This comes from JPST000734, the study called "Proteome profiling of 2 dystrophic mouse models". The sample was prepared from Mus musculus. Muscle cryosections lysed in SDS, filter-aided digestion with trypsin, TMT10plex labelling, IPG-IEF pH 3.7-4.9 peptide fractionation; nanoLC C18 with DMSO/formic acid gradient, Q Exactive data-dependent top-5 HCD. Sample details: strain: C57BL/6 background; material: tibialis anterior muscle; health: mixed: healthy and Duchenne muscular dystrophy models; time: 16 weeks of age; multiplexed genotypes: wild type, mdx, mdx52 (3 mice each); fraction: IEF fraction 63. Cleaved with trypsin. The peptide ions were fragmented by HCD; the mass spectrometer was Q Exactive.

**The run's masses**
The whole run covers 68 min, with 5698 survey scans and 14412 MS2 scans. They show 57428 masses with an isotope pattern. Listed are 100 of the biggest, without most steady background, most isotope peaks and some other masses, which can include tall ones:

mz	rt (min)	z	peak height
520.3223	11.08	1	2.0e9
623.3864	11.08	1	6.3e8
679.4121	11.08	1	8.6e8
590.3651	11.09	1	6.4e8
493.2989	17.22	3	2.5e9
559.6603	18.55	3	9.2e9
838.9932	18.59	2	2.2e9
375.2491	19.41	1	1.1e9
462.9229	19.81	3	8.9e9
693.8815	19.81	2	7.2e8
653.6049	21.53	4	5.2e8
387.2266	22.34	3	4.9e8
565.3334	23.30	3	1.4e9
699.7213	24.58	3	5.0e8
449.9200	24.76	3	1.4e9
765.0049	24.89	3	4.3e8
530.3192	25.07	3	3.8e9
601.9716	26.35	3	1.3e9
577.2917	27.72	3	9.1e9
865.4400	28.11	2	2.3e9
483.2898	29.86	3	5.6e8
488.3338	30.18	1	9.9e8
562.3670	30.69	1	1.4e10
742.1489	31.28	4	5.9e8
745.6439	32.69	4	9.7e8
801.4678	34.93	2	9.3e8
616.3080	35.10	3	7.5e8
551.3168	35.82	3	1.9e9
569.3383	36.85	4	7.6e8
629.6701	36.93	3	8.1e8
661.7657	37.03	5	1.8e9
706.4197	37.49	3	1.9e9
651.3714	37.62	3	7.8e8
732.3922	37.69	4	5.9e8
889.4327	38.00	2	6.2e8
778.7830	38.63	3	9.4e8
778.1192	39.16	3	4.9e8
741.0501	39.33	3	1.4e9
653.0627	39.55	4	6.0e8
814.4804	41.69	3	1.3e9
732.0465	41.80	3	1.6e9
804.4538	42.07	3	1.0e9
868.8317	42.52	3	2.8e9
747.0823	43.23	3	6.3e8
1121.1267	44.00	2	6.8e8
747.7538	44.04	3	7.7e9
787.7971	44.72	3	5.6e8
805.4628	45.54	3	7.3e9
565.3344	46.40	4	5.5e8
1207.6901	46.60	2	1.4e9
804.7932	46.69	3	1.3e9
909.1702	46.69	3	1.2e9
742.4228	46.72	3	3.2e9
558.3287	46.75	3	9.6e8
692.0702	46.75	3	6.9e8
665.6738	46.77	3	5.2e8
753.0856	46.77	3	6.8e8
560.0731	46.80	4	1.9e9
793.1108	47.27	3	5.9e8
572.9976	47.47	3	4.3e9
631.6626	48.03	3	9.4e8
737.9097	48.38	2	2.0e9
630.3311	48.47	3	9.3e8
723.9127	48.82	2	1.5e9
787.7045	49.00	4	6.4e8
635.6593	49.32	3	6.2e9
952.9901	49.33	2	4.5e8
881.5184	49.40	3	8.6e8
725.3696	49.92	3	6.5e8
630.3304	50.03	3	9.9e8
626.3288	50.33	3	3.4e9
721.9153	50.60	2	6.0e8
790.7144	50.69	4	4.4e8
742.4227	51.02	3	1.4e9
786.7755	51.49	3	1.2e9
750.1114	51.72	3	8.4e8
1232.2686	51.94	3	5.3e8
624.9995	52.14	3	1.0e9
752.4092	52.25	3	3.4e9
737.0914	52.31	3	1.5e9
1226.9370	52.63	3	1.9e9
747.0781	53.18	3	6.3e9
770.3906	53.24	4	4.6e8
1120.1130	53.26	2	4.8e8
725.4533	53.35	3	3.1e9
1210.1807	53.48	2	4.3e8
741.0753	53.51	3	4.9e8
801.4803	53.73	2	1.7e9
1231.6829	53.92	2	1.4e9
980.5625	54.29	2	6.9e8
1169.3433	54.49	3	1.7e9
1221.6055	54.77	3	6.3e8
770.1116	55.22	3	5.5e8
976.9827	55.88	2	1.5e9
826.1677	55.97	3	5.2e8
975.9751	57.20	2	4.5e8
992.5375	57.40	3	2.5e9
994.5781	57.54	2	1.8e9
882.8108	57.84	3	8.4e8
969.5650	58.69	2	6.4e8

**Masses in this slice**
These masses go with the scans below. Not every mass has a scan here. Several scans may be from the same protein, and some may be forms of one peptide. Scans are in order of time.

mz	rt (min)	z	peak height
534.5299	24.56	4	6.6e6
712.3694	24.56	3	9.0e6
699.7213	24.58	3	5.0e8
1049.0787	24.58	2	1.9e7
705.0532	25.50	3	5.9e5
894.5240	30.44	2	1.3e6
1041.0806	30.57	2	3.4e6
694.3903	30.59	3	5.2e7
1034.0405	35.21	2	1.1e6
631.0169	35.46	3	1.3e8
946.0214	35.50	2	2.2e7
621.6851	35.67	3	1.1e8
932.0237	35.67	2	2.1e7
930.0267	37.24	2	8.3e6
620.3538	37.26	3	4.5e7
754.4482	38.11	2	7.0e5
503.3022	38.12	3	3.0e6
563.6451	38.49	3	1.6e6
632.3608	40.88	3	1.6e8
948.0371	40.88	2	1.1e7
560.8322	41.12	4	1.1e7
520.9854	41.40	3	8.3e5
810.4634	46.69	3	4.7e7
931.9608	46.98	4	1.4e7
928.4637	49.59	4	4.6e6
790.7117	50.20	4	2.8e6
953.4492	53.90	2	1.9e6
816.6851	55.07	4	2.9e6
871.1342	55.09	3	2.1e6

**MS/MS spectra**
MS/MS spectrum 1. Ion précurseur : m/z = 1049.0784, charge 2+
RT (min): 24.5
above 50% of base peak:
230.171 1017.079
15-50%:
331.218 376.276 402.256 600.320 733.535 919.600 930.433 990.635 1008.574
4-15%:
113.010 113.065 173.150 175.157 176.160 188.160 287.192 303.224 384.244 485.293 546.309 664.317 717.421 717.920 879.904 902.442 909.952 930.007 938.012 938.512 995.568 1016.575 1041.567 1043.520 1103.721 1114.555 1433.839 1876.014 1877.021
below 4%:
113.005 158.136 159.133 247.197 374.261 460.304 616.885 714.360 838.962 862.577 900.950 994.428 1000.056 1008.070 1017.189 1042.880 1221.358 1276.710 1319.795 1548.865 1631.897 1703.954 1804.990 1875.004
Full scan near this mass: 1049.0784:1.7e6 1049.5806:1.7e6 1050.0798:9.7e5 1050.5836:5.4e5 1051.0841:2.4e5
Peak assignments: 1017.079: precursor-64^2+, 230.171: intact tag, 600.320: b_4-64, 331.218: b_1, 733.535: y_2, 919.600: y_4, 990.635: y_5, 376.276: y_1, 402.256: b_2, 930.433: b_7-64, 1433.839: y_9, 485.293: b_3-64, 303.224: a_1, 1103.721: y_6, 1043.520: b_8-64, 717.920: y_9^2+ iso1, 1114.555: b_9-64, 717.421: y_9^2+, 664.317: b_4, 384.244: b_2-18, 994.428: b_7, 714.360: b_5-64, 374.261: a_2, 862.577: y_3, 1548.865: y_10, 1631.897: y_11-64, 1319.795: y_8, 616.885: y_7^2+
Peptide call: [+229.1629]-TAM[+15.9949]DNSEIAGEK[+229.1629]K[+229.1629] - 0.99
From: MICOS complex subunit Mic60 (Immt, Q8CAQ8)

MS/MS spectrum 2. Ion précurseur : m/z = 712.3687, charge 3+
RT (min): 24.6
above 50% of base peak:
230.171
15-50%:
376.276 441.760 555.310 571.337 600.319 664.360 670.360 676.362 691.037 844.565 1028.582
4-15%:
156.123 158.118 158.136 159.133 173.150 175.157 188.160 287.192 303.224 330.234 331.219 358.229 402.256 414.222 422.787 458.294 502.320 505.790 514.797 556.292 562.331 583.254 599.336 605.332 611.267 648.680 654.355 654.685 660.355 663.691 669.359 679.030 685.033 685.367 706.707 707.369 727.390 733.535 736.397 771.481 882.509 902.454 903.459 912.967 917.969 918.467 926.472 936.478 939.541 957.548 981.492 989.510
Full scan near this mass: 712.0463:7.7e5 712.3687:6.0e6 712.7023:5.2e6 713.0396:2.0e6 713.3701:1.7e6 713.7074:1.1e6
Compared with scan 1, the neutral mass is about 37.94 Da heavier. Recurring here: that scan's b_1, b_2, y_1 and y_2. Moved by the same mass, divided by the ion's charge: scan 1's y_4 to 957.548, y_5 to 1028.582, y_9^2+ to 736.397.
Peak assignments: 230.171: intact tag, 441.760: y_3-18^2+, 376.276: y_1, 600.319: b_4-64, 691.037: precursor-64^3+, 1028.582: y_5, 571.337: y_6^2+, 957.548: y_4, 331.219: b_1, 727.390: y_9-18^2+, 562.331: y_6-18^2+, 402.256: b_2, 939.541: y_4-18, 303.224: a_1, 514.797: y_5^2+, 733.535: y_2, 736.397: y_9^2+, 882.509: y_3-18, 505.790: y_5-18^2+
Peptide call: [+229.1629]-TAM[+15.9949]DNSEIAGEK[+229.1629]K[+229.1629] with a calcium ion in place of two protons (+37.947 Da) (unlocalised) - 0.90
From: MICOS complex subunit Mic60 (Immt, Q8CAQ8)

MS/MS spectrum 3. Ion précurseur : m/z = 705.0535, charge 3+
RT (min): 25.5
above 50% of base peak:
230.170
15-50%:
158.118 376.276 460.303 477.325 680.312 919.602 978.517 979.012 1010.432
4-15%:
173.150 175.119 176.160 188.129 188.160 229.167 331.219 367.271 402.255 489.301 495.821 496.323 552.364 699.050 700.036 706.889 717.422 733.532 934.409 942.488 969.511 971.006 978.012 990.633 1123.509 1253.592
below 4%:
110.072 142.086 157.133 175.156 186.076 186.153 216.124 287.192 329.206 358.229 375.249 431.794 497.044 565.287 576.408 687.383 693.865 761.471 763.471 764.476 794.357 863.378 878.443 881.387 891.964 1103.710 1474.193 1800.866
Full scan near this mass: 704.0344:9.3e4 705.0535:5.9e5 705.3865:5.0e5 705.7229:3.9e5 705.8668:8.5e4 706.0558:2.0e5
Compared with scan 1, the neutral mass is about 16.00 Da heavier. Recurring here: that scan's b_1, b_2, y_1, y_2, y_4, y_5, y_6 and y_9^2+. Moved by the same mass: that scan's b_4 to 680.312, b_7 to 1010.432.
Peak assignments: 230.170: intact tag, 680.312: b_4, 376.276: y_1, 1010.432: b_7, 919.602: y_4, 460.303: y_4^2+, 990.633: y_5, 552.364: y_6^2+, 402.255: b_2, 331.219: b_1, 699.050: precursor-18^3+, 367.271: y_2^2+, 717.422: y_9^2+, 496.323: y_5^2+ iso1, 733.532: y_2, 495.821: y_5^2+, 1123.509: b_8, 565.287: b_3, 794.357: b_5, 431.794: y_3^2+, 881.387: b_6, 1103.710: y_6, 891.964: y_12^2+, 863.378: b_6-18
Peptide call: [+229.1629]-TAM[+31.9898]DNSEIAGEK[+229.1629]K[+229.1629] - 0.90
From: MICOS complex subunit Mic60 (Immt, Q8CAQ8)

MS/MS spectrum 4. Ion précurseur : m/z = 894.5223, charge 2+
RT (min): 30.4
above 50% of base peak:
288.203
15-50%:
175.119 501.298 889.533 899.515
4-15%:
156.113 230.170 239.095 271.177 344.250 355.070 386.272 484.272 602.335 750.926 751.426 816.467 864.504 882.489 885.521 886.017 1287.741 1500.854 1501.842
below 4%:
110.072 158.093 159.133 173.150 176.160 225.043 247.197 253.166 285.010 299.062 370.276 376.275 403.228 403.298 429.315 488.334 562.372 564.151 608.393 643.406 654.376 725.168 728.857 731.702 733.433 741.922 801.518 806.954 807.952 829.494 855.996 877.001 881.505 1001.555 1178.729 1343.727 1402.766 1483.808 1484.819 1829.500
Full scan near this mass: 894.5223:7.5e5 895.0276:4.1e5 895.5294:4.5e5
Peak assignments: 288.203: y_2, 175.119: y_1, 501.298: b_2, 230.170: intact tag, 886.017: precursor-18^2+ iso1, 271.177: y_2-17, 885.521: precursor-18^2+, 386.272: b_1, 751.426: b_10^2+ iso1, 1287.741: y_10, 484.272: b_2-17, 750.926: b_10^2+, 158.093: y_1-17, 1484.819: b_10-17 iso1, 741.922: b_10-18^2+, 1483.808: b_10-17, 1402.766: y_11
Peptide call: [+229.1629]-RDSLLIIQW[+31.9898]NIR - 0.30
From: Myosin-7 (Myh7, Q91Z83), if the peptide is right

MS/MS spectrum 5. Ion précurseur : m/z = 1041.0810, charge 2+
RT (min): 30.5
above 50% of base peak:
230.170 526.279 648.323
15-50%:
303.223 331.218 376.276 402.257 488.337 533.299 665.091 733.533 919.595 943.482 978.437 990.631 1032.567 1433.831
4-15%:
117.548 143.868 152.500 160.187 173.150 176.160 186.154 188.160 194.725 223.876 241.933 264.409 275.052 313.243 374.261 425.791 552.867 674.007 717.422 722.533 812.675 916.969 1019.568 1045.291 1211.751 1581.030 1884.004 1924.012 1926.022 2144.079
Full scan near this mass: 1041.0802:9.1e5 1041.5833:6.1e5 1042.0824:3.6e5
Relative to scan 1, this peptide measures about 15.99 Da lighter. Shared peaks include scan 1's b_1, b_2, y_1, y_2, y_4, y_5, y_9 and y_9^2+. Shifted by that mass: scan 1's b_4 to 648.323, b_7 to 978.437.
Peak assignments: 230.170: intact tag, 648.323: b_4, 331.218: b_1, 402.257: b_2, 376.276: y_1, 733.533: y_2, 1433.831: y_9, 1032.567: precursor-17^2+, 990.631: y_5, 978.437: b_7, 533.299: b_3, 919.595: y_4, 303.223: a_1, 717.422: y_9^2+, 374.261: a_2
Peptide call: [+229.1629]-TAMDNSEIAGEK[+229.1629]K[+229.1629] - 0.99
From: MICOS complex subunit Mic60 (Immt, Q8CAQ8)

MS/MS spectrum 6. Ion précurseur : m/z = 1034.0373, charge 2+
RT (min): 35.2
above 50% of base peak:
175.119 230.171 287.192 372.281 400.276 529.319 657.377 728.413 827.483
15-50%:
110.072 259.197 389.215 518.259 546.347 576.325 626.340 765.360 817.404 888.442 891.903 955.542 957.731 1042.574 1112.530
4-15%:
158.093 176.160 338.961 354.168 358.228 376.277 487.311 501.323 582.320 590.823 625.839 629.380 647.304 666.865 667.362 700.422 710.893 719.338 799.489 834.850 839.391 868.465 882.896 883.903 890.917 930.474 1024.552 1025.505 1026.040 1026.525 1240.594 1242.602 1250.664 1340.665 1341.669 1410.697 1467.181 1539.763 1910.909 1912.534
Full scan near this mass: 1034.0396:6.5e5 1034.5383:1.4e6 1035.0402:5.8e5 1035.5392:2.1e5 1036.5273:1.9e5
Peak assignments: 287.192: b_1, 175.119: y_1, 529.319: b_3, 657.377: b_4, 230.171: intact tag, 728.413: b_5, 372.281: a_2, 827.483: b_6, 400.276: b_2, 110.072: imm. H, 518.259: y_4, 1112.530: y_10, 389.215: y_3, 955.542: b_7, 259.197: a_1, 817.404: y_7, 888.442: y_8, 1042.574: b_8, 158.093: y_1-17, 700.422: a_5, 501.323: a_3, 1025.505: y_9, 1410.697: y_13, 1240.594: y_11, 625.839: b_10^2+, 629.380: a_4, 667.362: b_11-17^2+ iso1, 799.489: a_6, 1250.664: b_10, 710.893: b_12^2+, 647.304: y_5, 666.865: b_11-17^2+
Peptide call: [+229.1629]-GIEQAVQSHAVAEEE[+14.0157]AR - 0.80; else [+229.1629]-GIEQAVQSHAVAEE[+14.0157]EAR - 0.05
The peaks do not settle the modification site.
From: MICOS complex subunit Mic60 (Immt, Q8CAQ8)

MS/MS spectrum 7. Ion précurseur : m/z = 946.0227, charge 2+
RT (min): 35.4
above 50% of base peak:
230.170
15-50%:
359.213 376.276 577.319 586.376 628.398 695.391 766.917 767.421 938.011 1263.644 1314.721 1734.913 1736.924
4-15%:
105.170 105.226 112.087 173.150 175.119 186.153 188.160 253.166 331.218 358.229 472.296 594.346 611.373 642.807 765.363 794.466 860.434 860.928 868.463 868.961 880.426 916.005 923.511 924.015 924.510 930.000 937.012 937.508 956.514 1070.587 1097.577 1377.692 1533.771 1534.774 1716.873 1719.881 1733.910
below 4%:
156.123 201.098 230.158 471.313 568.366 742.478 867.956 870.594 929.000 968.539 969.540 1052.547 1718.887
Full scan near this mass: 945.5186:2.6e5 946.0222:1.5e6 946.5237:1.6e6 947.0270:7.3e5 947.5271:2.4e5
Peak assignments: 230.170: intact tag, 577.319: y_2-17, 767.421: y_10^2+ iso1, 359.213: b_1, 376.276: y_1, 938.011: precursor-17^2+ iso1, 766.917: y_10^2+, 1263.644: y_8, 695.391: y_3, 628.398: b_3, 937.508: precursor-17^2+, 472.296: b_2, 594.346: y_2, 611.373: b_3-17, 794.466: y_4, 331.218: a_1, 937.012: precursor-18^2+, 1097.577: b_7, 923.511: y_5, 112.087: imm. R-17, 1052.547: y_6, 969.540: b_6 iso1, 968.539: b_6
Peptide call: [+229.1629]-ELRPNEEVTW[+31.9898]K[+229.1629] - 0.90
From: NADH dehydrogenase [ubiquinone] 1 beta subcomplex subunit 1 (Ndufb1, P0DN34)

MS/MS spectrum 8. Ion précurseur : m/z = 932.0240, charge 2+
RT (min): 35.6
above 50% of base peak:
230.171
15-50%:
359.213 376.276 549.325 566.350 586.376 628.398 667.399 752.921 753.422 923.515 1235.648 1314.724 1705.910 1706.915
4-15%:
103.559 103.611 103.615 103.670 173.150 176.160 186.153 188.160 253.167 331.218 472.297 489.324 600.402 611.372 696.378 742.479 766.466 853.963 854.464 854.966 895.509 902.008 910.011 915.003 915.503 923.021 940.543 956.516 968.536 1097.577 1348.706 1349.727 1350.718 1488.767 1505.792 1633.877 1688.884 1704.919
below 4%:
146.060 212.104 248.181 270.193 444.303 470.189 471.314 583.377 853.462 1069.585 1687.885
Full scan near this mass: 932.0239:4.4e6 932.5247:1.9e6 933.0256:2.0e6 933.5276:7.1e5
Relative to scan 7, the neutral mass is about 28.00 Da lighter. Shared peaks include scan 7's b_1, b_2, b_3, b_6, b_7 and y_1. Moved by the same mass: that scan's y_2 to 566.350, y_3 to 667.399, y_4 to 766.466, y_5 to 895.509, y_8 to 1235.648.
Peak assignments: 230.171: intact tag, 376.276: y_1, 753.422: y_10^2+ iso1, 752.921: y_10^2+, 923.515: precursor-17^2+, 549.325: y_2-17, 359.213: b_1, 566.350: y_2, 1235.648: y_8, 667.399: y_3, 628.398: b_3, 611.372: b_3-17, 472.297: b_2, 766.466: y_4, 895.509: y_5, 331.218: a_1, 923.021: precursor-18^2+, 968.536: b_6, 1097.577: b_7, 940.543: a_6, 696.378: y_9^2+, 600.402: a_3, 212.104: int(PN), 1069.585: a_7, 444.303: a_2, 270.193: int(LR), 470.189: int(PNEE)
Peptide call: [+229.1629]-ELRPNEEVTW[+3.9949]K[+229.1629] - 0.90
From: NADH dehydrogenase [ubiquinone] 1 beta subcomplex subunit 1 (Ndufb1, P0DN34)

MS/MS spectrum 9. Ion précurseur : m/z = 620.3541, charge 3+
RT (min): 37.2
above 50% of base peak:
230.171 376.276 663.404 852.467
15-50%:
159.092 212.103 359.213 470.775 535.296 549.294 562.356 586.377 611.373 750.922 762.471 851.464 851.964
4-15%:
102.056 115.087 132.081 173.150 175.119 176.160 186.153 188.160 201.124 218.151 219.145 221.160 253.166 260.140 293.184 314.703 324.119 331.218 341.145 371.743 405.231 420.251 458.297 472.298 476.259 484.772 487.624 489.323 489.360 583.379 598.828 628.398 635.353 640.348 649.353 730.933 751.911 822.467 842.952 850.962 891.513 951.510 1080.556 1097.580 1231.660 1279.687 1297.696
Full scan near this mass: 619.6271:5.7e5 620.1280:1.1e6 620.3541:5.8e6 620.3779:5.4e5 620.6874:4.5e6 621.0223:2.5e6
Relative to scan 8, the neutral mass is about 3.99 Da lighter. Recurring here: that scan's b_1, b_2, b_3, b_7 and y_1. Shifted by that mass: that scan's y_2 to 562.356, y_3 to 663.404, y_4 to 762.471, y_5 to 891.513, y_8 to 1231.660.
Peak assignments: 230.171: intact tag, 376.276: y_1, 663.404: y_3, 562.356: y_2, 611.373: b_3-17, 549.294: b_7^2+, 359.213: b_1, 159.092: imm. W, 762.471: y_4, 750.922: y_10^2+, 212.103: int(PN), 472.298: b_2, 476.259: b_6-17^2+, 484.772: b_6^2+, 314.703: b_3^2+, 102.056: imm. E, 331.218: a_1, 598.828: b_8^2+, 822.467: b_5-17, 649.353: b_9^2+, 341.145: int(PNE), 640.348: b_9-18^2+, 891.513: y_5, 1097.580: b_7, 420.251: b_5^2+, 1080.556: b_7-17, 1231.660: y_8, 628.398: b_3, 1297.696: b_9, 201.124: int(VT), 951.510: b_6-17, 1279.687: b_9-18
Peptide call: [+229.1629]-ELRPNEEVTWK[+229.1629] - 0.99
From: NADH dehydrogenase [ubiquinone] 1 beta subcomplex subunit 1 (Ndufb1, P0DN34)

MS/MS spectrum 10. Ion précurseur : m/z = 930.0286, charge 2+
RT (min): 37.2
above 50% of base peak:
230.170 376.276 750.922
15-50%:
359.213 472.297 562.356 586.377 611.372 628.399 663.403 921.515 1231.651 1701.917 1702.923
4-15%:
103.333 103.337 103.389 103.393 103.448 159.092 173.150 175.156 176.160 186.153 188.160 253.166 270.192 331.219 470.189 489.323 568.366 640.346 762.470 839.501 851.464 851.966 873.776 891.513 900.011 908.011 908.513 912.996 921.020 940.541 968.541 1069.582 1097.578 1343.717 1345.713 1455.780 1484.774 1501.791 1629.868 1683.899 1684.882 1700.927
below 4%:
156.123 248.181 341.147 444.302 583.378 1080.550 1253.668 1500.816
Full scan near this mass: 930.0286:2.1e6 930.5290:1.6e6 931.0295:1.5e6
Same neutral mass as scan 9, at another charge and at about the same time. The peaks in common include that scan's b_7, y_1, y_2, y_3, y_4, y_5, y_8 and y_10^2+.
Peak assignments: 230.170: intact tag, 376.276: y_1, 750.922: y_10^2+, 359.213: b_1, 562.356: y_2, 921.515: precursor-17^2+, 663.403: y_3, 628.399: b_3, 472.297: b_2, 1231.651: y_8, 611.372: b_3-17, 1097.578: b_7, 968.541: b_6, 891.513: y_5, 762.470: y_4, 921.020: precursor-18^2+, 331.219: a_1, 159.092: imm. W, 640.346: b_9-18^2+, 940.541: a_6, 1069.582: a_7, 270.192: int(LR), 470.189: int(PNEE), 839.501: b_5, 341.147: int(PNE), 1080.550: b_7-17, 444.302: a_2
Peptide call: [+229.1629]-ELRPNEEVTWK[+229.1629] - 0.99
From: NADH dehydrogenase [ubiquinone] 1 beta subcomplex subunit 1 (Ndufb1, P0DN34)

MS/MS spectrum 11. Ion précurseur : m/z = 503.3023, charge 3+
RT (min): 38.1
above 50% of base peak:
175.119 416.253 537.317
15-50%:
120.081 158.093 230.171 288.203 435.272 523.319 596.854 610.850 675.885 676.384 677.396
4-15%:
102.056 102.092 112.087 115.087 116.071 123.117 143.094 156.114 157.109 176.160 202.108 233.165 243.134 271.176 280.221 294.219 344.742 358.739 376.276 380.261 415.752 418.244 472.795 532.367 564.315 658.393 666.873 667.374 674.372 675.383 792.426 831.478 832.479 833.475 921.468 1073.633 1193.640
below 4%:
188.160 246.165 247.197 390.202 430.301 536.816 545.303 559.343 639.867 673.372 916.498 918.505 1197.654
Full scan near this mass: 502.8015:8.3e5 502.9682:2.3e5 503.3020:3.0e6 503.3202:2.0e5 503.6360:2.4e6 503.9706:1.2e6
Peak assignments: 416.253: b_3^2+, 175.119: y_1, 537.317: b_5^2+, 677.396: y_5, 120.081: imm. F, 230.171: intact tag, 288.203: y_2, 435.272: y_3, 158.093: y_1-17, 610.850: b_6^2+, 472.795: b_4^2+, 358.739: b_2^2+, 112.087: imm. R-17, 271.176: y_2-17, 564.315: y_4, 243.134: int(IE), 102.056: imm. E, 294.219: b_1^2+, 418.244: y_3-17, 658.393: b_7-18^2+, 921.468: y_7, 157.109: y_1-18, 1073.633: b_5, 792.426: y_6, 390.202: int(IEF)
Peptide call: [+229.1629]-K[+229.1629]EDIEFIR - 0.99
From: Aspartate--tRNA ligase, mitochondrial (Dars2, Q8BIP0)

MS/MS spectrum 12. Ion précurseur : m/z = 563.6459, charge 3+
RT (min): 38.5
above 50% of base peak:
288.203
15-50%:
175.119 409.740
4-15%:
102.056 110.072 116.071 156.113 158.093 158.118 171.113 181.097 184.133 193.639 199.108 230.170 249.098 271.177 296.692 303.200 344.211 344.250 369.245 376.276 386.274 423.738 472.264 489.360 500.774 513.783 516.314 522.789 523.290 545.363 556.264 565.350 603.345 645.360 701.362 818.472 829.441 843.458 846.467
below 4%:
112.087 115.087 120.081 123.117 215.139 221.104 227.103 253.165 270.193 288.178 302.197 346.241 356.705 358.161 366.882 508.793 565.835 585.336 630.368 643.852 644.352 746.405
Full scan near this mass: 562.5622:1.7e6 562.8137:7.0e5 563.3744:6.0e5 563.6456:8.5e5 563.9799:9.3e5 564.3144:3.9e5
Peak assignments: 288.203: y_2, 175.119: y_1, 230.170: intact tag, 423.738: b_5^2+, 603.345: b_3-17, 701.362: b_10^2+, 271.177: y_2-17, 472.264: b_6^2+, 158.093: y_1-17, 513.783: b_7-18^2+, 843.458: y_7, 846.467: b_5, 523.290: b_7^2+ iso1, 193.639: b_1^2+, 829.441: b_5-17, 171.113: int(PT-28), 522.789: b_7^2+, 516.314: b_2-17, 102.056: imm. E, 199.108: int(PT), 818.472: a_5, 181.097: int(PT-18), 386.274: b_1, 556.264: int(PTLED), 645.360: y_5, 112.087: imm. R-17, 227.103: int(PE), 644.352: b_9^2+ iso1, 643.852: b_9^2+, 120.081: imm. F, 358.161: int(LED), 215.139: int(TL), 746.405: y_6, 270.193: y_2-18
Peptide call: [+229.1629]-RFSPEPTLEDIR - 0.99
From: dCTP pyrophosphatase 1 (Dctpp1, Q9QY93)

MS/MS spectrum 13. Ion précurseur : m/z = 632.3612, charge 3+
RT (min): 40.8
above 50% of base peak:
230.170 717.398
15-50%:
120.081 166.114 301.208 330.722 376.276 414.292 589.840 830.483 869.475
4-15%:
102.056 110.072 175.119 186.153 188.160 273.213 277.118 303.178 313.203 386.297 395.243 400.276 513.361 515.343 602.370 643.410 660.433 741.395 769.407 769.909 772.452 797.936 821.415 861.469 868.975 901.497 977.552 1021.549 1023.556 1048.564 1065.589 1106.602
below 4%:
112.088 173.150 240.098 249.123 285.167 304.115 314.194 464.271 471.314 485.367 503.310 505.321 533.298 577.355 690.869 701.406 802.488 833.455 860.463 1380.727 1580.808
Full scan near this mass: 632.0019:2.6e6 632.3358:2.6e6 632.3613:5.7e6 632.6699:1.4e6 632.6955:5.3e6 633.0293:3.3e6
Peak assignments: 230.170: intact tag, 717.398: b_5, 120.081: imm. F, 376.276: y_1, 589.840: y_7^2+, 301.208: b_1, 330.722: y_3^2+, 830.483: b_6, 414.292: b_2, 273.213: a_1, 395.243: y_4^2+, 515.343: b_3, 660.433: y_3, 102.056: imm. E, 643.410: y_3-17, 977.552: b_7, 797.936: y_11^2+, 386.297: a_2, 901.497: y_5-17, 277.118: int(FE), 772.452: y_4-17, 1065.589: y_6, 741.395: y_10^2+, 602.370: b_4, 1106.602: b_8, 1048.564: y_6-17, 112.088: imm. R-17, 304.115: int(TSD), 1380.727: y_9, 533.298: y_6^2+, 249.123: int(FE-28), 690.869: y_9^2+, 285.167: int(QR), 802.488: a_6
Peptide call: [+229.1629]-ALTSDIFEEQRK[+229.1629] - 0.99
From: Ribosyldihydronicotinamide dehydrogenase [quinone] (Nqo2, Q9JI75)

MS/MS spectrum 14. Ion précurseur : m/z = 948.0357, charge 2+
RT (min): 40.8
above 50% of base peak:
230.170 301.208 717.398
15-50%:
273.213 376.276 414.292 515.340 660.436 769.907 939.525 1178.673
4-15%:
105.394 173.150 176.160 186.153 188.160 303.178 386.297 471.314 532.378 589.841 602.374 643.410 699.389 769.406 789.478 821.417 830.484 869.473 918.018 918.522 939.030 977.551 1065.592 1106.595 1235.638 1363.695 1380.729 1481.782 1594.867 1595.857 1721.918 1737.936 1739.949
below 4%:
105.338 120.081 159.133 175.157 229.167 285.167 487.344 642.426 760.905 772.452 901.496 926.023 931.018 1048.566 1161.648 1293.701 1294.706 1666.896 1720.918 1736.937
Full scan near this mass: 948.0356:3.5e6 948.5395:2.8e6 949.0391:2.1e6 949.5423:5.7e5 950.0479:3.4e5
The same neutral mass as scan 13, in a different charge state and at about the same time. Recurring here: that scan's b_6, b_7, b_8, y_1, y_3, y_6, y_7^2+ and y_9.
Peak assignments: 230.170: intact tag, 301.208: b_1, 717.398: b_5, 414.292: b_2, 376.276: y_1, 273.213: a_1, 660.436: y_3, 1178.673: y_7, 939.525: precursor-17^2+, 515.340: b_3, 589.841: y_7^2+, 386.297: a_2, 830.484: b_6, 789.478: y_4, 1380.729: y_9, 918.522: y_5, 643.410: y_3-17, 1235.638: b_9, 1481.782: y_10, 1106.595: b_8, 939.030: precursor-18^2+, 977.551: b_7, 1065.592: y_6, 1595.857: y_11 iso1, 1594.867: y_11, 532.378: y_2, 1363.695: b_10, 699.389: b_5-18, 602.374: b_4, 772.452: y_4-17, 1048.566: y_6-17, 1161.648: y_7-17, 285.167: int(QR), 901.496: y_5-17, 1294.706: y_8 iso1, 487.344: a_3, 120.081: imm. F, 1293.701: y_8, 642.426: y_3-18
Peptide call: [+229.1629]-ALTSDIFEEQRK[+229.1629] - 0.99
From: Ribosyldihydronicotinamide dehydrogenase [quinone] (Nqo2, Q9JI75)

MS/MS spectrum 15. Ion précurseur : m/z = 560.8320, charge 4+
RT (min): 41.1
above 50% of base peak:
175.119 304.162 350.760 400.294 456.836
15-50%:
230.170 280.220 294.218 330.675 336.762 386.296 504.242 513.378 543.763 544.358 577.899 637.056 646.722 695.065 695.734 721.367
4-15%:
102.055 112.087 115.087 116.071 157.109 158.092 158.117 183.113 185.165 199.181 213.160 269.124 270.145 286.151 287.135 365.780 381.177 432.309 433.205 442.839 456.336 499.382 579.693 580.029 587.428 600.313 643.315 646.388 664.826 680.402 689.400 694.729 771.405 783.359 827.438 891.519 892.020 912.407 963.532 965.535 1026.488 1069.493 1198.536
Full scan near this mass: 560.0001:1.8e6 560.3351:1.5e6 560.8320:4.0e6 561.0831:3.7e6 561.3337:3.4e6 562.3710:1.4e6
Peak assignments: nothing assigned
Peptide call: no confident match

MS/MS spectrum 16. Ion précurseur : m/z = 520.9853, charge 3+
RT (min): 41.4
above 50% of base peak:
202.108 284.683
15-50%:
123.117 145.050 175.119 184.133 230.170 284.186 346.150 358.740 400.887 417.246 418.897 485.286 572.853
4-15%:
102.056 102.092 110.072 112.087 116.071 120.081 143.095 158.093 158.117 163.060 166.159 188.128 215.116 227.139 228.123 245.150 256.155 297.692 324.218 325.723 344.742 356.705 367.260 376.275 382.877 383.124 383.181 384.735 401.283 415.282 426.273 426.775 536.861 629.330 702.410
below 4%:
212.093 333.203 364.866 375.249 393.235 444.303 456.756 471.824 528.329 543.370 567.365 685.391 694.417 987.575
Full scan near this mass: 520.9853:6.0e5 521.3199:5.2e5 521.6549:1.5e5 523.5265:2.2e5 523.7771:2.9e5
Peak assignments: 175.119: y_1, 572.853: b_6^2+, 230.170: intact tag, 417.246: y_3, 358.740: b_2^2+, 415.282: b_3^2+, 158.093: y_1-17, 102.056: imm. E, 112.087: imm. R-17, 471.824: b_4^2+
Peptide call: [+229.1629]-K[+229.1629]ELLSDLER - 0.90
From: ATP-dependent DNA helicase Q5 (Recql5, Q8VID5)

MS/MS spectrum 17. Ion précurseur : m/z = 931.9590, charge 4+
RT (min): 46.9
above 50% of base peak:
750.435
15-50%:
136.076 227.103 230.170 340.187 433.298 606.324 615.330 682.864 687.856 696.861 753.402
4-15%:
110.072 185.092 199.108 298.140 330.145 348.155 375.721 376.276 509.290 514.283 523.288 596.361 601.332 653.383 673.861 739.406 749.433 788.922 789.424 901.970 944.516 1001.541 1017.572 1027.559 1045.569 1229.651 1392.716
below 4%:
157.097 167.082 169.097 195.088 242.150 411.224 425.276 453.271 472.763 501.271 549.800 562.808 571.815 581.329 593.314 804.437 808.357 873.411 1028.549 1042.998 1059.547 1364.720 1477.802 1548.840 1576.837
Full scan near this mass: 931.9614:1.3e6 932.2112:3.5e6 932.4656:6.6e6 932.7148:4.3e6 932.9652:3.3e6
Peak assignments: 750.435: y_5, 227.103: int(PE), 696.861: b_10^2+, 615.330: b_9^2+, 340.187: int(PEI), 753.402: b_11^2+, 433.298: y_2, 606.324: b_9-18^2+, 136.076: imm. Y, 687.856: b_10-18^2+, 230.170: intact tag, 789.424: b_12^2+ iso1, 199.108: int(TP), 788.922: b_12^2+, 110.072: imm. H, 653.383: y_4, 944.516: b_6, 596.361: y_3, 376.276: y_1, 523.288: b_7^2+, 1045.569: b_7, 298.140: int(APE), 330.145: int(PSY-18), 901.970: b_14^2+, 1017.572: a_7, 1027.559: b_7-18, 514.283: b_7-18^2+, 348.155: int(PSY), 185.092: int(PS), 375.721: y_5^2+, 1392.716: b_10, 1229.651: b_9, 1548.840: a_12, 167.082: int(PS-18), 472.763: b_6^2+, 1028.549: b_7-17, 195.088: int(GH), 242.150: int(IQ), 453.271: int(PEII), 1576.837: b_12, 157.097: int(PS-28), 169.097: int(AP), 581.329: int(PEIIQ), 1364.720: a_10, 1059.547: y_8, 411.224: int(LAPE), 562.808: b_8-18^2+, 571.815: b_8^2+
Peptide call: [+229.1629]-LREVC[+57.0215]GTPSYLAPEIIQC[+57.0215]SM[+15.9949]DDGHPGYGK[+229.1629] - 0.99
From: Phosphorylase b kinase gamma catalytic chain, skeletal muscle/heart isoform (Phkg1, P07934)

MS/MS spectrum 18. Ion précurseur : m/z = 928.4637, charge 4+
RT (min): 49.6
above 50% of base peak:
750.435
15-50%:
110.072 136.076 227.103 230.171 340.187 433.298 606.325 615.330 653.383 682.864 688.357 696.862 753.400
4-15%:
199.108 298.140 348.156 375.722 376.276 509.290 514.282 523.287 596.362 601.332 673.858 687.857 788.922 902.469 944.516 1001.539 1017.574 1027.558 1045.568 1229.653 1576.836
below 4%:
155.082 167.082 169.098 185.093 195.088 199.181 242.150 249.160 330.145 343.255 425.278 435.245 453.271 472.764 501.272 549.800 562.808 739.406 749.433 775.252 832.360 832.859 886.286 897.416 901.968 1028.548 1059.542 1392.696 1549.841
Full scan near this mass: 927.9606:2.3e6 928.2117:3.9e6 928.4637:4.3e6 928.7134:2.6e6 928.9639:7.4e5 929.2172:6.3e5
Peak assignments: 750.435: y_5, 227.103: int(PE), 615.330: b_9^2+, 696.862: b_10^2+, 340.187: int(PEI), 230.171: intact tag, 136.076: imm. Y, 433.298: y_2, 753.400: b_11^2+, 110.072: imm. H, 688.357: b_10-18^2+ iso1, 653.383: y_4, 606.325: b_9-18^2+, 687.857: b_10-18^2+, 199.108: int(TP), 788.922: b_12^2+, 376.276: y_1, 944.516: b_6, 596.362: y_3, 523.287: b_7^2+, 1017.574: a_7, 1045.568: b_7, 298.140: int(APE), 514.282: b_7-18^2+, 375.722: y_5^2+, 902.469: b_14^2+ iso1, 1576.836: b_12, 1027.558: b_7-18, 348.156: int(PSY), 1229.653: b_9, 343.255: b_1, 832.859: y_13-17^2+ iso1, 195.088: int(GH), 472.764: b_6^2+, 242.150: int(IQ), 155.082: int(PG), 562.808: b_8-18^2+, 832.360: y_13-17^2+, 901.968: b_14^2+, 330.145: int(PSY-18), 169.098: int(AP), 453.271: int(PEII), 167.082: int(PS-18), 1059.542: y_8, 185.093: int(PS), 435.245: b_5-18^2+, 897.416: y_14^2+, 1028.548: b_7-17
Peptide call: [+229.1629]-LREVC[+57.0215]GTPSYLAPEIIQC[+57.0215]SMDDGHPGYGK[+229.1629] picked at isotope +2 - 0.99
From: Phosphorylase b kinase gamma catalytic chain, skeletal muscle/heart isoform (Phkg1, P07934)

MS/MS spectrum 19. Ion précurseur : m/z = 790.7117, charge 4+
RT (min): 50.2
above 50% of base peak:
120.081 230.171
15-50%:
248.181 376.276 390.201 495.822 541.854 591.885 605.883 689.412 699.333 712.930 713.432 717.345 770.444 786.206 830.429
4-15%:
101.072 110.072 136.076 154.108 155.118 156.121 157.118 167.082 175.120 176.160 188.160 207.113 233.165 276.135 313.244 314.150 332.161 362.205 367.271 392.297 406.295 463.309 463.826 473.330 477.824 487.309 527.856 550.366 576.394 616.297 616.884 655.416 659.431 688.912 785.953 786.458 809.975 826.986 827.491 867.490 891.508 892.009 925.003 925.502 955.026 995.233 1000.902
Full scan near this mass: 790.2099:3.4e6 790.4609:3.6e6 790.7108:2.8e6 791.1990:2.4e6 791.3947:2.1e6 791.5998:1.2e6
Peak assignments: nothing assigned
Peptide call: none found

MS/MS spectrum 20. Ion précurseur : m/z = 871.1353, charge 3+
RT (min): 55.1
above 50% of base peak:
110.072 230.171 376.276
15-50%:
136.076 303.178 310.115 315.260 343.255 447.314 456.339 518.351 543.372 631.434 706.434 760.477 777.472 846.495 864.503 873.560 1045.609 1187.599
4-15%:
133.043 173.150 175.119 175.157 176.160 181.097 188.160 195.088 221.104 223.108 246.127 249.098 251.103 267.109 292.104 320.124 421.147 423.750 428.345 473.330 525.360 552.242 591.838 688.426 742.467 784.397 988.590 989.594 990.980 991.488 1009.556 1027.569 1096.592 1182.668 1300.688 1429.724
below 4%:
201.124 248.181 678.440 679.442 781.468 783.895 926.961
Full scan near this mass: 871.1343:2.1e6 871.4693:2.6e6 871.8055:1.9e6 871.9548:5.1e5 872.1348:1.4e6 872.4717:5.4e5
Peak assignments: 230.171: intact tag, 110.072: imm. H, 376.276: y_1, 447.314: y_2, 518.351: y_3, 136.076: imm. Y, 631.434: y_4, 343.255: b_1, 777.472: b_5, 1045.609: y_8, 864.503: b_6, 706.434: b_4, 543.372: b_3, 456.339: b_2, 315.260: a_1, 873.560: y_6, 310.115: int(HGD), 846.495: b_6-18, 760.477: y_5, 1187.599: b_8, 1009.556: b_7-18, 133.043: imm. C(cam), 1027.569: b_7, 195.088: int(HG), 249.098: int(EH-18), 1429.724: b_10, 591.838: y_9^2+, 688.426: b_4-18, 991.488: b_15^2+ iso1, 267.109: int(EH), 989.594: y_7 iso1, 988.590: y_7, 1182.668: y_9, 1300.688: b_9, 223.108: int(SY-28), 525.360: b_3-18, 428.345: a_2, 784.397: y_12-17^2+, 742.467: y_5-18, 251.103: int(SY), 990.980: b_15^2+, 201.124: int(LS), 678.440: a_4, 783.895: b_11^2+
Peptide call: [+229.1629]-LLSYASYC[+57.0215]IEHGDLELAAK[+229.1629] - 0.99
From: MICOS complex subunit Mic60 (Immt, Q8CAQ8)

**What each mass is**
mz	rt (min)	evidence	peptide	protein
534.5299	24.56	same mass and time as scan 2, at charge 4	[+229.1629]-TAM[+15.9949]DNSEIAGEK[+229.1629]K[+229.1629], carrying a calcium ion in place of two protons (+37.947 Da) at an undetermined site	Immt
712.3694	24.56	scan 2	[+229.1629]-TAM[+15.9949]DNSEIAGEK[+229.1629]K[+229.1629] + a calcium ion in place of two protons (+37.947 Da) (site open)	Immt
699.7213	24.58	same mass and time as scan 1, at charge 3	[+229.1629]-TAM[+15.9949]DNSEIAGEK[+229.1629]K[+229.1629]	Immt
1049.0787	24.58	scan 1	[+229.1629]-TAM[+15.9949]DNSEIAGEK[+229.1629]K[+229.1629]	Immt
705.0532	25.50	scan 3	[+229.1629]-TAM[+31.9898]DNSEIAGEK[+229.1629]K[+229.1629]	Immt
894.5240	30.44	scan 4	[+229.1629]-RDSLLIIQW[+31.9898]NIR (only a guess)	Myh7, if the peptide is right
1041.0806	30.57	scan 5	[+229.1629]-TAMDNSEIAGEK[+229.1629]K[+229.1629]	Immt
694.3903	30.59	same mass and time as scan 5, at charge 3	[+229.1629]-TAMDNSEIAGEK[+229.1629]K[+229.1629]	Immt
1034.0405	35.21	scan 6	[+229.1629]-GIEQAVQSHAVAEEE[+14.0157]AR (site uncertain)	Immt
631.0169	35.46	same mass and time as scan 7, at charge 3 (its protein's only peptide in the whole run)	[+229.1629]-ELRPNEEVTW[+31.9898]K[+229.1629]	Ndufb1 (rests on one peptide)
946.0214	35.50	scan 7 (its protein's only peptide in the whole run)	[+229.1629]-ELRPNEEVTW[+31.9898]K[+229.1629]	Ndufb1 (rests on one peptide)
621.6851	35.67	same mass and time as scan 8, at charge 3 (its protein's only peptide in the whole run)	[+229.1629]-ELRPNEEVTW[+3.9949]K[+229.1629]	Ndufb1 (rests on one peptide)
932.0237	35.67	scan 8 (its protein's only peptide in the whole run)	[+229.1629]-ELRPNEEVTW[+3.9949]K[+229.1629]	Ndufb1 (rests on one peptide)
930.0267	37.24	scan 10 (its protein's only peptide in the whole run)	[+229.1629]-ELRPNEEVTWK[+229.1629]	Ndufb1 (rests on one peptide)
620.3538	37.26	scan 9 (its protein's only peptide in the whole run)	[+229.1629]-ELRPNEEVTWK[+229.1629]	Ndufb1 (rests on one peptide)
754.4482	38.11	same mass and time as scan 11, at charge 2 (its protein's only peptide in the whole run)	[+229.1629]-K[+229.1629]EDIEFIR	Dars2 (rests on one peptide)
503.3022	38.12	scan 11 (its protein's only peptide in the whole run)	[+229.1629]-K[+229.1629]EDIEFIR	Dars2 (rests on one peptide)
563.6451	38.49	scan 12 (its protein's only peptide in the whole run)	[+229.1629]-RFSPEPTLEDIR	Dctpp1 (rests on one peptide)
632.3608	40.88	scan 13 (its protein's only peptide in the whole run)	[+229.1629]-ALTSDIFEEQRK[+229.1629]	Nqo2 (rests on one peptide)
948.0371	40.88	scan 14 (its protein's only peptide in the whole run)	[+229.1629]-ALTSDIFEEQRK[+229.1629]	Nqo2 (rests on one peptide)
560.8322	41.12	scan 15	unknown	-
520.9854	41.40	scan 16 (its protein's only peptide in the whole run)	[+229.1629]-K[+229.1629]ELLSDLER	Recql5 (rests on one peptide)
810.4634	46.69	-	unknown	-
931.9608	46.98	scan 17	[+229.1629]-LREVC[+57.0215]GTPSYLAPEIIQC[+57.0215]SM[+15.9949]DDGHPGYGK[+229.1629]	Phkg1
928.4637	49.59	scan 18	[+229.1629]-LREVC[+57.0215]GTPSYLAPEIIQC[+57.0215]SMDDGHPGYGK[+229.1629] picked at isotope +2	Phkg1
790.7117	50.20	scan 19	unknown	-
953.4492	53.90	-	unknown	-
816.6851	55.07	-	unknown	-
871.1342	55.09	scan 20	[+229.1629]-LLSYASYC[+57.0215]IEHGDLELAAK[+229.1629]	Immt

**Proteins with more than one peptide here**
- Scans 1, 2, 3, 5, 6 and 20: 3 peptides of MICOS complex subunit Mic60 (Immt, Q8CAQ8). These scans cover residues 257-269, 547-563 and 689-707 of its 757 residues.